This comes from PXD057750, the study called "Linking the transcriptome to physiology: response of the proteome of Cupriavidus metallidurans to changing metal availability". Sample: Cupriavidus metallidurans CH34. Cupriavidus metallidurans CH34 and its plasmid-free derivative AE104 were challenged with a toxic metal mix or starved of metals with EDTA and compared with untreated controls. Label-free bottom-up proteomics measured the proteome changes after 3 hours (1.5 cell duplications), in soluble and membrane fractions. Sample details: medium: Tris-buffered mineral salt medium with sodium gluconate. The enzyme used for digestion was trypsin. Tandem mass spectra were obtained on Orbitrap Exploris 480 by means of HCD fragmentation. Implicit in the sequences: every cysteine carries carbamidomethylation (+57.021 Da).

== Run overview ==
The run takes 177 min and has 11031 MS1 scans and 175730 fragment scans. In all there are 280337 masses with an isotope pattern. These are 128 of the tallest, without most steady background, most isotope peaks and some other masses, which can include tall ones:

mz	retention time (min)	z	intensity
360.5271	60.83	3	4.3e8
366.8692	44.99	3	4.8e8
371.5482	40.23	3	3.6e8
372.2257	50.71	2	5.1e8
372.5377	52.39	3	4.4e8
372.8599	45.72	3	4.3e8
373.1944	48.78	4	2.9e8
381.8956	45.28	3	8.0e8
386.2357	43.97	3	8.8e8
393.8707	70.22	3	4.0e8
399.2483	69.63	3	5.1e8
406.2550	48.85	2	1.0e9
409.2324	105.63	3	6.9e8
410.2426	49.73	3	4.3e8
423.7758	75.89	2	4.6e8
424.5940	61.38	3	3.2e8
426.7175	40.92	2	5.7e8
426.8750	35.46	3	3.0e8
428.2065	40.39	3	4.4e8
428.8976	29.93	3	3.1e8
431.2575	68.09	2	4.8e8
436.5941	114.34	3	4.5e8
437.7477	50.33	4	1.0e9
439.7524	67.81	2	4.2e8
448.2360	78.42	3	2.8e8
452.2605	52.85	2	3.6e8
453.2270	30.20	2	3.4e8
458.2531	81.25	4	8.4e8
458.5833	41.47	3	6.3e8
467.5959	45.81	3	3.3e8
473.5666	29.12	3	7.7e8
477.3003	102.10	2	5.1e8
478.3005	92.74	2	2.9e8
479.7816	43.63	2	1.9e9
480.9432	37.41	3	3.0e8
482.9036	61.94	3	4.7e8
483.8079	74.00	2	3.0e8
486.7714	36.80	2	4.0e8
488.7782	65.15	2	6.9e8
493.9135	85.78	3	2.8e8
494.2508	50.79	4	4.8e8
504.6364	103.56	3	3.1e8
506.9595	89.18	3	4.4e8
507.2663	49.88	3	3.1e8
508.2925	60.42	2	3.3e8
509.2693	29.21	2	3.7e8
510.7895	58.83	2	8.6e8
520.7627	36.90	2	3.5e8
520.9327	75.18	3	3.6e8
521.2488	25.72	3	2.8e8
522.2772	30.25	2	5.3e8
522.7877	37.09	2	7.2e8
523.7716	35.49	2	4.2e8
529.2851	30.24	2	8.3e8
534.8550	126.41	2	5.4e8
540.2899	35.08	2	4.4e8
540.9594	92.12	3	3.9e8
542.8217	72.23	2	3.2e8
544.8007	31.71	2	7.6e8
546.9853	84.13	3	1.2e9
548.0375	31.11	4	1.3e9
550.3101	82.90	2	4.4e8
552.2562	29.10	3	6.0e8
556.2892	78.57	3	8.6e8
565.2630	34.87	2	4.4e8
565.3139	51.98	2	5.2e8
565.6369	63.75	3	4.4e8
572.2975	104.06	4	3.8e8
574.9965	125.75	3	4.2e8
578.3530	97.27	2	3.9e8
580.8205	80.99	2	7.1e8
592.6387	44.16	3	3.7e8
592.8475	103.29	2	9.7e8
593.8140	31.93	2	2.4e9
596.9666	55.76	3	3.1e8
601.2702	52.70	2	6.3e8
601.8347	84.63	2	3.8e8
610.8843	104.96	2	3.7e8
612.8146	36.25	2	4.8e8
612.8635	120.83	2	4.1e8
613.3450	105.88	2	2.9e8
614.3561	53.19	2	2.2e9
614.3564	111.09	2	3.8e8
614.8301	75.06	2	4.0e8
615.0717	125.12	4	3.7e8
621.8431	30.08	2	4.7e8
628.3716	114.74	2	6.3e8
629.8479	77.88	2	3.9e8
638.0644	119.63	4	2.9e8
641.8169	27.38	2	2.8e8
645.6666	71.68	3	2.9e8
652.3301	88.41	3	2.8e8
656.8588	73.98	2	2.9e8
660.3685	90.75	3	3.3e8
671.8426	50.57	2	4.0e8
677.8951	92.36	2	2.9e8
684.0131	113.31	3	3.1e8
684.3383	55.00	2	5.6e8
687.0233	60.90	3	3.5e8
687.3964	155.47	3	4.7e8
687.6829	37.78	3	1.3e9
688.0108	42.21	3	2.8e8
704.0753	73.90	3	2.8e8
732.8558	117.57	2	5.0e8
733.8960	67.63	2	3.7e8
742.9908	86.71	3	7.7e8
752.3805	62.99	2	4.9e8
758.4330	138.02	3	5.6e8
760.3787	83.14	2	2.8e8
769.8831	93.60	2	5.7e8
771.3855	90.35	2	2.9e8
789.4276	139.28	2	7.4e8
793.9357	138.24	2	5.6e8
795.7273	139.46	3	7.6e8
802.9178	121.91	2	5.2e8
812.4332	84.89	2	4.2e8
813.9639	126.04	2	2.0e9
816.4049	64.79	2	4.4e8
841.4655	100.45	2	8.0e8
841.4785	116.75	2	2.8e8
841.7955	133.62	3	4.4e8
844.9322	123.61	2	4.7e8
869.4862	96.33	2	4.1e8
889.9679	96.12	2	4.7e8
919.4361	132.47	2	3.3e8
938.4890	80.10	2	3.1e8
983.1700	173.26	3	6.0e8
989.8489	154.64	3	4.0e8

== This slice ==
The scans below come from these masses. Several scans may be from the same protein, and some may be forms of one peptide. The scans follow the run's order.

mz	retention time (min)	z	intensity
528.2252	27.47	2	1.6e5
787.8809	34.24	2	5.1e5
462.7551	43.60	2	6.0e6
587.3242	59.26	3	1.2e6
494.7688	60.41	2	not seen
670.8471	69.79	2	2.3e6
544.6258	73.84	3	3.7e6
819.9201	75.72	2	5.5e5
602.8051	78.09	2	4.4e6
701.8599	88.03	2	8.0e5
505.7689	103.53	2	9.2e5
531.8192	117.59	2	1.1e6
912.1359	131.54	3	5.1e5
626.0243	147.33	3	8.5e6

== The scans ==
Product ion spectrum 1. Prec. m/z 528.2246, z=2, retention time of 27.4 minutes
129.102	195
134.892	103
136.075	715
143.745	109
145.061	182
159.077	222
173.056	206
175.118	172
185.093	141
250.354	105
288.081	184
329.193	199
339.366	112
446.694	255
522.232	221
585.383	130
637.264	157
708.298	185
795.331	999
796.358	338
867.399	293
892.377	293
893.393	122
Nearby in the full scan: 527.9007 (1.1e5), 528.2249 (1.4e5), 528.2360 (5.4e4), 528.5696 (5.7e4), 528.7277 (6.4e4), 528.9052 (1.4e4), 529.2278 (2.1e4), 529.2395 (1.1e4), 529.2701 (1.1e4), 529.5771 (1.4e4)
Fragment assignments:
| m/z | ion |
|---|---|
| 175.118 | y1 +R |
| 522.232 | y4 +ESM |
| 637.264 | y5 +D |
| 708.298 | y6 +A |
| 795.331 | y7 +S |
| 892.377 | y8 +P |
| 446.694 | y8++ |
| 159.077 | internal SA |
| 185.093 | internal PS |
| 136.075 | imm. Y |
Peptide call: YPSADESMR
How sure: 95%

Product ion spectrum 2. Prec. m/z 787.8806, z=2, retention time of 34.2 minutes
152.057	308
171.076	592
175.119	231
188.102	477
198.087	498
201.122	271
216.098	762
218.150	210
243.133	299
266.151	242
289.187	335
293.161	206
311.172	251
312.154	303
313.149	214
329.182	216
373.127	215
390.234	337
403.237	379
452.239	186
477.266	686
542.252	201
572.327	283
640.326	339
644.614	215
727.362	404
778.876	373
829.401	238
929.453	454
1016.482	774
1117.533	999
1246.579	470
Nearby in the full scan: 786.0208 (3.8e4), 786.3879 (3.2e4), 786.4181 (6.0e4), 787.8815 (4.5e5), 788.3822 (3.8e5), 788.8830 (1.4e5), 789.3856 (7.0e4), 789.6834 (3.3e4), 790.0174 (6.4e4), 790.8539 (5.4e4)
Fragment assignments:
| m/z | ion |
|---|---|
| 218.150 | y2 +AK |
| 289.187 | y3 +A |
| 390.234 | y4 +T |
| 477.266 | y5 +S |
| 640.326 | y6 +Y |
| 727.362 | y7 +S |
| 929.453 | y9 +TT |
| 1016.482 | y10 +S |
| 1117.533 | y11 +T |
| 1246.579 | y12 +E |
| 216.098 | b2 +QS |
| 329.182 | b3 +L |
| 201.122 | y2-NH3 |
| 198.087 | b2-H2O |
| 311.172 | b3-H2O |
| 312.154 | b3-NH3 |
| 542.252 | b5-NH3 |
| 188.102 | a2 |
| 778.876 | p-H2O++ |
| 243.133 | internal LE |
Peptide call: QSLETSTTSYSTAAK
How sure: 99%

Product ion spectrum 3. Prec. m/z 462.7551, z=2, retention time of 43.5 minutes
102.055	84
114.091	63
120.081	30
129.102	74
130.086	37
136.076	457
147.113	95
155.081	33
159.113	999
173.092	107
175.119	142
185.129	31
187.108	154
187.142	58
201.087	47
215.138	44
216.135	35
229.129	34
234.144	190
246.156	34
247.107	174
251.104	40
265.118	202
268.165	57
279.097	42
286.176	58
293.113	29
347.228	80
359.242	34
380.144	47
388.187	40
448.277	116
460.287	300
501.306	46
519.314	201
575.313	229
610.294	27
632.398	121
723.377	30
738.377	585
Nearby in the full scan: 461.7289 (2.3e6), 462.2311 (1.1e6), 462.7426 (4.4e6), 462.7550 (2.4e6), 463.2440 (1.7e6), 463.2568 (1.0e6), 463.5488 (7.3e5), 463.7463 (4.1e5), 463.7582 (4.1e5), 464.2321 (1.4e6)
Fragment assignments:
| m/z | ion |
|---|---|
| 147.113 | y1 +K |
| 234.144 | y2 +S |
| 347.228 | y3 +L |
| 448.277 | y4 +T |
| 519.314 | y5 +A |
| 632.398 | y6 +L |
| 293.113 | b2 +EY |
| 129.102 | y1-H2O |
| 130.086 | y1-NH3 |
| 216.135 | y2-H2O |
| 501.306 | y5-H2O |
| 388.187 | b3-H2O |
| 102.055 | a1 |
| 265.118 | a2 |
| 268.165 | internal LAT-H2O |
| 286.176 | internal LAT |
| 136.076 | imm. Y |
Peptide call: EYLATLSK
How sure: 99%

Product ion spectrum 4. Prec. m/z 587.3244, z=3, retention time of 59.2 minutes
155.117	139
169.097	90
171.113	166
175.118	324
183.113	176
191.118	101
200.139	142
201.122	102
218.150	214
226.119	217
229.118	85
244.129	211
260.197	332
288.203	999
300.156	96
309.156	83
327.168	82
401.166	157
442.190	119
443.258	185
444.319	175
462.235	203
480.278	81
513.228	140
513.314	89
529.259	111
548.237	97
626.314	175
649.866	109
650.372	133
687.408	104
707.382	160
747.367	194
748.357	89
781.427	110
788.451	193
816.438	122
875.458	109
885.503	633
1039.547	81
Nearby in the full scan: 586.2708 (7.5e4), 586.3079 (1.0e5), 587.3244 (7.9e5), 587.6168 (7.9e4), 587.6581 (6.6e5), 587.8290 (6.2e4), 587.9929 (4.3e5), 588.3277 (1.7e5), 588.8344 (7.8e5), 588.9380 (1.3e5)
Fragment assignments:
| m/z | ion |
|---|---|
| 260.197 | y2 +LK |
| 444.319 | y4 +AL |
| 687.408 | y6 +QD |
| 788.451 | y7 +T |
| 885.503 | y8 +P |
| 443.258 | y8++ |
| 649.866 | y12++ |
| 707.382 | y13++ +N[+0.9840] |
| 816.438 | y15++ +AF |
| 200.139 | b2 +KA |
| 462.235 | b4 +FN[+0.9840] |
| 747.367 | b7 +GLD |
| 875.458 | b8 +K |
| 183.113 | b2-NH3 |
| 300.156 | internal DAL |
| 309.156 | internal PTQ-H2O |
| 327.168 | internal PTQ |
| 401.166 | internal N[+0.9840]GLD |
| 442.190 | internal PTQD |
| 513.228 | internal PTQDA |
| 626.314 | internal PTQDAL |
| 650.372 | y12++ isotope |
Peptide call: KAFN[+0.9840]GLDKPTQDALLK
How sure: 98%

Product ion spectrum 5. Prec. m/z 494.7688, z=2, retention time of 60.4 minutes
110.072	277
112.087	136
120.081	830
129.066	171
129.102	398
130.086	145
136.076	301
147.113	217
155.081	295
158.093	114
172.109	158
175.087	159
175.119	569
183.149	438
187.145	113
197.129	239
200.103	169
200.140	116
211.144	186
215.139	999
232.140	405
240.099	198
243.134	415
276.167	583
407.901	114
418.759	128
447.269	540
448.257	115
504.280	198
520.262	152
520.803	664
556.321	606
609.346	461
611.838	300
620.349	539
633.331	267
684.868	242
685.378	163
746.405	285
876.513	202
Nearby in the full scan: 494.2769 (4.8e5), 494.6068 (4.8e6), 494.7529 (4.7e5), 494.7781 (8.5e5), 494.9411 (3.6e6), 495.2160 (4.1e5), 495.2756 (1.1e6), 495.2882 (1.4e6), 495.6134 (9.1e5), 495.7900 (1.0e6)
Fragment assignments:
| m/z | ion |
|---|---|
| 175.119 | y1 +R |
| 276.167 | y2 +T |
| 504.280 | y4 +LD |
| 746.405 | y6 +LE |
| 243.134 | b2 +EI |
| 158.093 | y1-NH3 |
| 215.139 | a2 |
| 112.087 | imm. R-NH3 |
Peptide call: EILELDTR
How sure: 99%

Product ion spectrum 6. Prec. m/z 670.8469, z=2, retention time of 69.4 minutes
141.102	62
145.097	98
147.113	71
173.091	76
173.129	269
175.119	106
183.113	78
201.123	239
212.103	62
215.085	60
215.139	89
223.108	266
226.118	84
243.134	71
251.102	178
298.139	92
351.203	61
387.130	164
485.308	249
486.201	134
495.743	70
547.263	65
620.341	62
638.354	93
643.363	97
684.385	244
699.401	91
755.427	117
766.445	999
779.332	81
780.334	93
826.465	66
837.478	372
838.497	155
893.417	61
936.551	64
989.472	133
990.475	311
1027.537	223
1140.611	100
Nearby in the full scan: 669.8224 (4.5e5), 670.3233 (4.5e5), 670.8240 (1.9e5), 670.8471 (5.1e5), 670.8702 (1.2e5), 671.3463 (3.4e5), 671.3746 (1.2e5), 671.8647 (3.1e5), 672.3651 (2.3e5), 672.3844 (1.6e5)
Fragment assignments:
| m/z | ion |
|---|---|
| 147.113 | y1 +K |
| 485.308 | y4 +PQL |
| 766.445 | y7 +PPS |
| 837.478 | y8 +A |
| 936.551 | y9 +V |
| 387.130 | b4-H2O |
| 486.201 | b5-H2O |
| 620.341 | internal PPSPQL |
Peptide call: N[+0.9840]GMTVAPPSPQLK
How sure: 90%

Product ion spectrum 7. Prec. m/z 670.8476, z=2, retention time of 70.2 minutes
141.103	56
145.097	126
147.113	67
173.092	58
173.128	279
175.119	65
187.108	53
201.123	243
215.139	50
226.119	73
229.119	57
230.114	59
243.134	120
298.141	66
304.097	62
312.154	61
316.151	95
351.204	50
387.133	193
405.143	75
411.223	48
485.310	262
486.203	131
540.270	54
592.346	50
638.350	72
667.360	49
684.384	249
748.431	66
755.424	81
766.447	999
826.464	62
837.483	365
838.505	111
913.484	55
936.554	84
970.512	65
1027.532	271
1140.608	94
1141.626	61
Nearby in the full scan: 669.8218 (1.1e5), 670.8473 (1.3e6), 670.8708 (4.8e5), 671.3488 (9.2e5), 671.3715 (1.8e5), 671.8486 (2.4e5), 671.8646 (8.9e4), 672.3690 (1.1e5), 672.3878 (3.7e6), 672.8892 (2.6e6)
The same precursor as scan 6. Shared peaks include scan 6's y1, y4, y7, y8 and y9.
Fragment assignments:
| m/z | ion |
|---|---|
| 147.113 | y1 +K |
| 485.310 | y4 +PQL |
| 766.447 | y7 +PPS |
| 837.483 | y8 +A |
| 936.554 | y9 +V |
| 304.097 | b3 +N[+0.9840]GM |
| 405.143 | b4 +T |
| 748.431 | y7-H2O |
| 387.133 | b4-H2O |
| 486.203 | b5-H2O |
| 173.128 | internal TV-CO |
| 201.123 | internal TV |
| 226.119 | internal PQ |
Peptide call: N[+0.9840]GMTVAPPSPQLK
How sure: 98%

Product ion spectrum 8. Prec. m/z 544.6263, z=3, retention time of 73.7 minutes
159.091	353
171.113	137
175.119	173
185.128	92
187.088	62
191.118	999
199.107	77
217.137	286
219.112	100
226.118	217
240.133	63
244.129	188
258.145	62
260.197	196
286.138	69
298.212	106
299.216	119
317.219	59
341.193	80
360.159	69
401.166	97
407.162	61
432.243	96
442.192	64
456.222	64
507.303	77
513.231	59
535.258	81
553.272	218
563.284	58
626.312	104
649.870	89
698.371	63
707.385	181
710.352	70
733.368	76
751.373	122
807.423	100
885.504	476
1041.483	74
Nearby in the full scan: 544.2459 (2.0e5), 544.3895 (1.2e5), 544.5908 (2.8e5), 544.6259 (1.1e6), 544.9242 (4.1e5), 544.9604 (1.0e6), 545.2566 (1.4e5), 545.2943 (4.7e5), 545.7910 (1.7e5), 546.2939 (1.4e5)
Relative to scan 4, the neutral mass is about 128.09 Da lighter. The peaks in common include scan 4's y2, y8, y12++ and y13++.
Fragment assignments:
| m/z | ion |
|---|---|
| 260.197 | y2 +LK |
| 885.504 | y8 |
| 507.303 | y9++ +K |
| 649.870 | y12++ +GLD |
| 707.385 | y13++ +N[+0.9840] |
| 219.112 | b2 +AF |
| 698.371 | y13-H2O++ |
| 191.118 | a2 |
| 286.138 | internal N[+0.9840]GL |
| 298.212 | internal ALL |
| 401.166 | internal N[+0.9840]GLD |
| 442.192 | internal PTQD |
| 513.231 | internal PTQDA |
| 626.312 | internal PTQDAL |
Peptide call: AFN[+0.9840]GLDKPTQDALLK
How sure: 60%

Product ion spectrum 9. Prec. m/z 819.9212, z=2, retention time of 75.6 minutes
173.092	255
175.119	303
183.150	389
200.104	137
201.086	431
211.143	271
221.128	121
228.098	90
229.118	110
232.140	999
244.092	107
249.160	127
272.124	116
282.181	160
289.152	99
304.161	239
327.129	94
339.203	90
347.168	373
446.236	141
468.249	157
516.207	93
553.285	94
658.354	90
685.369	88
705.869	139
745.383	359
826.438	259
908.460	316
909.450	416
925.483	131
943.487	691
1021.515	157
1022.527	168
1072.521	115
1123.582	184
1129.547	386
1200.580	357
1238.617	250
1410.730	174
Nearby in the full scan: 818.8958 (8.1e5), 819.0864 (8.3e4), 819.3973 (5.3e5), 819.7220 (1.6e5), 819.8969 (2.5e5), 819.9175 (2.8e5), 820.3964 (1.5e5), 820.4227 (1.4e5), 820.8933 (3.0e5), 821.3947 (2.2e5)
Fragment assignments:
| m/z | ion |
|---|---|
| 175.119 | y1 +R |
| 304.161 | y2 +E |
| 943.487 | y8 |
| 1072.521 | y9 +E |
| 1129.547 | y10 +G |
| 1200.580 | y11 +A |
| 1410.730 | y13 +PL |
| 705.869 | y13++ |
| 229.118 | b2 +VE |
| 925.483 | y8-H2O |
| 282.181 | internal PLA |
| 339.203 | internal PLAG |
Peptide call: VEPLAGEPVNLTDER
How sure: 99%

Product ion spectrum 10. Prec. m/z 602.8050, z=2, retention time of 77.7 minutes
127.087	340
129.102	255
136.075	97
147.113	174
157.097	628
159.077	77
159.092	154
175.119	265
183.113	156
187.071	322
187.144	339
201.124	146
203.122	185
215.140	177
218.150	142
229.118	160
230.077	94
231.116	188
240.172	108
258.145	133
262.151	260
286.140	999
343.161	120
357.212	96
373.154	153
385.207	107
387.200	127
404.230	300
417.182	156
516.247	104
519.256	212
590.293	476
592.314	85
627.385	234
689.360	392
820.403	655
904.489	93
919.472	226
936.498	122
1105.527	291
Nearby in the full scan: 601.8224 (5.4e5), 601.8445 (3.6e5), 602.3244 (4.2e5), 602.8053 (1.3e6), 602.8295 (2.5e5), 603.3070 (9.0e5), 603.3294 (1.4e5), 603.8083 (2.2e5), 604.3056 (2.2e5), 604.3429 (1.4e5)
Fragment assignments:
| m/z | ion |
|---|---|
| 147.113 | y1 +K |
| 218.150 | y2 +A |
| 404.230 | y3 +W |
| 519.256 | y4 +D |
| 590.293 | y5 +A |
| 689.360 | y6 +V |
| 820.403 | y7 +M |
| 919.472 | y8 +V |
| 1105.527 | y10 +GE |
| 157.097 | b2 +VG |
| 286.140 | b3 +E |
| 385.207 | b4 +V |
| 516.247 | b5 +M |
| 201.124 | y2-NH3 |
| 387.200 | y3-NH3 |
| 129.102 | a2 |
| 258.145 | a3 |
| 357.212 | a4 |
| 159.077 | internal GE-CO |
| 187.071 | internal GE |
| 203.122 | internal VM-CO |
| 229.118 | internal EV |
| 231.116 | internal VM |
| 417.182 | internal GEVM |
| 159.092 | imm. W |
Peptide call: VGEVMVADWAK
How sure: 99%

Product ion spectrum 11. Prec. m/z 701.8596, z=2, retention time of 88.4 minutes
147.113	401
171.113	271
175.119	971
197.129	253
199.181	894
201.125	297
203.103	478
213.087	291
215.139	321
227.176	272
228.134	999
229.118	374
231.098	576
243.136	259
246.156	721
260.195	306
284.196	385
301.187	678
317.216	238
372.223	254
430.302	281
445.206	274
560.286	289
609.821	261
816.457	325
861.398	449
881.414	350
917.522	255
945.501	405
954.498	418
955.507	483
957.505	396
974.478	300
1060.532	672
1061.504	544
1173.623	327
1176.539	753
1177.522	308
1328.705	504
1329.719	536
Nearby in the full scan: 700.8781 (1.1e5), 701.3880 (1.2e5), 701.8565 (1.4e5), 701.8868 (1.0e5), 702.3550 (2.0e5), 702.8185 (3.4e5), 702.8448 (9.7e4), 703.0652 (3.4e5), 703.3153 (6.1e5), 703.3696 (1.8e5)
Fragment assignments:
| m/z | ion |
|---|---|
| 175.119 | y1 +R |
| 246.156 | y2 +A |
| 861.398 | y7 |
| 974.478 | y8 +I |
| 1061.504 | y9 +S |
| 1176.539 | y10 +D |
| 227.176 | b2 +LL |
| 199.181 | a2 |
Peptide call: LLDSIEELDEAR
How sure: 85%

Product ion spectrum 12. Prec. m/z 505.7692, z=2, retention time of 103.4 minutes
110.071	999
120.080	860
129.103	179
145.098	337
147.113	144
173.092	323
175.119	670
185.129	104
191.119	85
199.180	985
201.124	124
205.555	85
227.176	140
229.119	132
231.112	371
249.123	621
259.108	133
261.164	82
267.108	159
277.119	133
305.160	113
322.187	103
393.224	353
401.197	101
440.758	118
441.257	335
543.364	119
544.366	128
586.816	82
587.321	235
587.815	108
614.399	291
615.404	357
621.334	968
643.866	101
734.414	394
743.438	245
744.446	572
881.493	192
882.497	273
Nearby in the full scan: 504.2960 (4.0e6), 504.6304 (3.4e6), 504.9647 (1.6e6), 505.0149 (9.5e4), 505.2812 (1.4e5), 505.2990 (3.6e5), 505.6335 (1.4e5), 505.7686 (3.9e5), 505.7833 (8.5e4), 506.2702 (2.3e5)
Fragment assignments:
| m/z | ion |
|---|---|
| 175.119 | y1 +R |
| 322.187 | y2 +F |
| 393.224 | y3 +A |
| 621.334 | y5 +DL |
| 734.414 | y6 +I |
| 881.493 | y7 +F |
| 277.119 | b2 +EF |
| 305.160 | y2-NH3 |
| 259.108 | b2-H2O |
| 249.123 | a2 |
| 120.080 | imm. F |
Peptide call: EFIDLAFR
How sure: 99%

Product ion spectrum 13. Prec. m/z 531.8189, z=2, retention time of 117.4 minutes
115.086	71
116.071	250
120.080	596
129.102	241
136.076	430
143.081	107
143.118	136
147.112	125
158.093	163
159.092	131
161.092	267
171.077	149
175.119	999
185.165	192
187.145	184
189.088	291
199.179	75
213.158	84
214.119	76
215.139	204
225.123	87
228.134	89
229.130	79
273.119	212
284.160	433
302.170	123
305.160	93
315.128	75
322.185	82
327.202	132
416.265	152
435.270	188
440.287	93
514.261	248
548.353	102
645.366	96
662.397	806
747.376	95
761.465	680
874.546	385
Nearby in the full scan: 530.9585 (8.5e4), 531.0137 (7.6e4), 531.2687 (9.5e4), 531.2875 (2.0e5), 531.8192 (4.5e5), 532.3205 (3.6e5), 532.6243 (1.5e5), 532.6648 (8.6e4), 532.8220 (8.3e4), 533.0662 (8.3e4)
Fragment assignments:
| m/z | ion |
|---|---|
| 175.119 | y1 +R |
| 322.185 | y2 +F |
| 435.270 | y3 +L |
| 548.353 | y4 +I |
| 662.397 | y5 +N |
| 761.465 | y6 +V |
| 874.546 | y7 +L |
| 189.088 | b2 +ST |
| 302.170 | b3 +L |
| 158.093 | y1-NH3 |
| 305.160 | y2-NH3 |
| 645.366 | y5-NH3 |
| 171.077 | b2-H2O |
| 284.160 | b3-H2O |
| 161.092 | a2 |
| 185.165 | internal LV-CO |
| 187.145 | internal TL-CO |
| 213.158 | internal LV |
| 214.119 | internal VN |
| 215.139 | internal TL |
| 228.134 | internal NI |
| 327.202 | internal LVN |
| 440.287 | internal LVNI |
| 120.080 | imm. F |
Peptide call: STLVNILFR
How sure: 99%

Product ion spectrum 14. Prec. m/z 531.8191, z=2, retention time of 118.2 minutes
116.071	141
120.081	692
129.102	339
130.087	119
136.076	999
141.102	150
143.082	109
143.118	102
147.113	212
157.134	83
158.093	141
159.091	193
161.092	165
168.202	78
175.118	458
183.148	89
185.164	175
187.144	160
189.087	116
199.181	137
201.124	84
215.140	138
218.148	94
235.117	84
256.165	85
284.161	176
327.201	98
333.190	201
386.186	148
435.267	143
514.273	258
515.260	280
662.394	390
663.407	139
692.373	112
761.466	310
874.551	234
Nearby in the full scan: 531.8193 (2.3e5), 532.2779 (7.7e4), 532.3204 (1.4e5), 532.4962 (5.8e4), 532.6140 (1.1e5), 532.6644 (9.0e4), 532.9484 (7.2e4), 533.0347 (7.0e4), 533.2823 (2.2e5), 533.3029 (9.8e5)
The same precursor as scan 13. Recurring here: scan 13's b2, y1, y3, y5, y6 and y7.
Fragment assignments:
| m/z | ion |
|---|---|
| 175.118 | y1 +R |
| 435.267 | y3 +LF |
| 662.394 | y5 +NI |
| 761.466 | y6 +V |
| 874.551 | y7 +L |
| 189.087 | b2 +ST |
| 158.093 | y1-NH3 |
| 284.161 | b3-H2O |
| 161.092 | a2 |
| 327.201 | internal LVN |
| 120.081 | imm. F |
Peptide call: STLVNILFR
How sure: 99%

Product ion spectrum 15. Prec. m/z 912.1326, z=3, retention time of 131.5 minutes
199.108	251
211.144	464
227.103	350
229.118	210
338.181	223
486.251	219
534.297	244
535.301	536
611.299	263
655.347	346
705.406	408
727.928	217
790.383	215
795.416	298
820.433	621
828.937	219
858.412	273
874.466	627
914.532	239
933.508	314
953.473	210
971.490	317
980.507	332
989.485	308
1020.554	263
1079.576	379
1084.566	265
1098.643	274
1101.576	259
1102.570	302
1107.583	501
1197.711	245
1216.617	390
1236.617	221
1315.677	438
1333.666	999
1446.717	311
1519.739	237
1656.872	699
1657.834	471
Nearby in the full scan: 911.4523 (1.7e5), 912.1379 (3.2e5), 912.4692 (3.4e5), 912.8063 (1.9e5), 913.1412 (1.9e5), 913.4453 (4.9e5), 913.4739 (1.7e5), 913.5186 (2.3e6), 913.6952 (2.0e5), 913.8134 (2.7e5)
Fragment assignments:
| m/z | ion |
|---|---|
| 535.301 | y4 |
| 705.406 | y6 +AV |
| 820.433 | y7 +D |
| 933.508 | y8 +L |
| 1020.554 | y9 +S |
| 1107.583 | y10 +S |
| 1236.617 | y11 +E |
| 1333.666 | y12 +P |
| 1519.739 | y14 +DA |
| 980.507 | y18++ |
| 989.485 | b10 |
| 1102.570 | b11 +I |
| 1315.677 | y12-H2O |
| 858.412 | b9-H2O |
| 971.490 | b10-H2O |
| 1084.566 | b11-H2O |
| 199.108 | internal PE-CO |
| 227.103 | internal PE |
| 229.118 | internal ID |
Peptide call: VGSQSQTSTIIIDAPESSLDAVFVNR
How sure: 90%

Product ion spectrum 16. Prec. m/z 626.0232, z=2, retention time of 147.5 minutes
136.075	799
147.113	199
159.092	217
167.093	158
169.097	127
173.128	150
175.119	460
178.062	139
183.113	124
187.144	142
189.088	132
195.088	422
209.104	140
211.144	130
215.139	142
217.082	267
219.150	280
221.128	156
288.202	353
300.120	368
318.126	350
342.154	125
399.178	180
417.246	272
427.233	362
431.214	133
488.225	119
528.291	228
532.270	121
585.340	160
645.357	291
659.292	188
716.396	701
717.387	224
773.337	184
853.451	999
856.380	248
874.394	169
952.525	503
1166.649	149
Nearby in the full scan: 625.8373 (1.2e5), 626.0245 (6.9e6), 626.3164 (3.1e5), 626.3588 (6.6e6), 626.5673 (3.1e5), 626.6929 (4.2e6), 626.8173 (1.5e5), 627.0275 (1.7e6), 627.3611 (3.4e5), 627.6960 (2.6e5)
Fragment assignments: none made
Peptide call: no peptide assigned
Some peaks fit a peptide that may have been co-isolated: GHFGPYGGTFVSETLVHALDELR, charge 4, m/z 626.32; its peaks: y1 175.119, b2 195.088, y2 288.202, b3 342.154, b4 399.178, y3 417.246, y4 532.270, y5 645.357, b6 659.292, y6 716.396, b8 773.337, y7 853.451, y8 952.525, y10 1166.649

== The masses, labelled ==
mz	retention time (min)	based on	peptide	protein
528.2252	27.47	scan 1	YPSADESMR	Rad50/SbcC-type AAA domain-containing protein (Q1LJH3)
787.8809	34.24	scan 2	QSLETSTTSYSTAAK	Rad50/SbcC-type AAA domain-containing protein (Q1LJH3)
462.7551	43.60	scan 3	EYLATLSK	TRAP-type transporter, periplasmic component / DctP analogue (Q1LM73)
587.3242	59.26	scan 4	KAFN[+0.9840]GLDKPTQDALLK	TRAP-type transporter, periplasmic component / DctP analogue (Q1LM73)
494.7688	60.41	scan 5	EILELDTR	Rad50/SbcC-type AAA domain-containing protein (Q1LJH3)
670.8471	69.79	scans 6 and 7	N[+0.9840]GMTVAPPSPQLK	TRAP-type transporter, periplasmic component / DctP analogue (Q1LM73)
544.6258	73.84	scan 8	AFN[+0.9840]GLDKPTQDALLK (uncertain)	TRAP-type transporter, periplasmic component / DctP analogue (Q1LM73), if the peptide is right
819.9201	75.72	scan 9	VEPLAGEPVNLTDER	Rad50/SbcC-type AAA domain-containing protein (Q1LJH3)
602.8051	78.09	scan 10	VGEVMVADWAK	TRAP-type transporter, periplasmic component / DctP analogue (Q1LM73)
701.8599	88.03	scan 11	LLDSIEELDEAR	Rad50/SbcC-type AAA domain-containing protein (Q1LJH3)
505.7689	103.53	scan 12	EFIDLAFR	Rad50/SbcC-type AAA domain-containing protein (Q1LJH3)
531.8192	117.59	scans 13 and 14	STLVNILFR	Rad50/SbcC-type AAA domain-containing protein (Q1LJH3)
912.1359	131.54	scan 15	VGSQSQTSTIIIDAPESSLDAVFVNR	Rad50/SbcC-type AAA domain-containing protein (Q1LJH3)
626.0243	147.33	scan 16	not assigned	-

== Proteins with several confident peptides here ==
- Scans 1, 2, 5, 9, 11, 12, 13, 14 and 15: 8 peptides of Rad50/SbcC-type AAA domain-containing protein (Rmet_2830, Q1LJH3). These scans cover residues 47-55, 203-210, 259-270, 303-311, 354-368, 388-402, 550-557 and 563-588 of its 676 residues.
- Scans 3, 4, 6, 7 and 10: 4 peptides of TRAP-type transporter, periplasmic component / DctP analogue (Rmet_1874, Q1LM73). These scans cover residues 242-257, 276-296 and 302-312 of its 327 residues. Scan 8 may belong here too.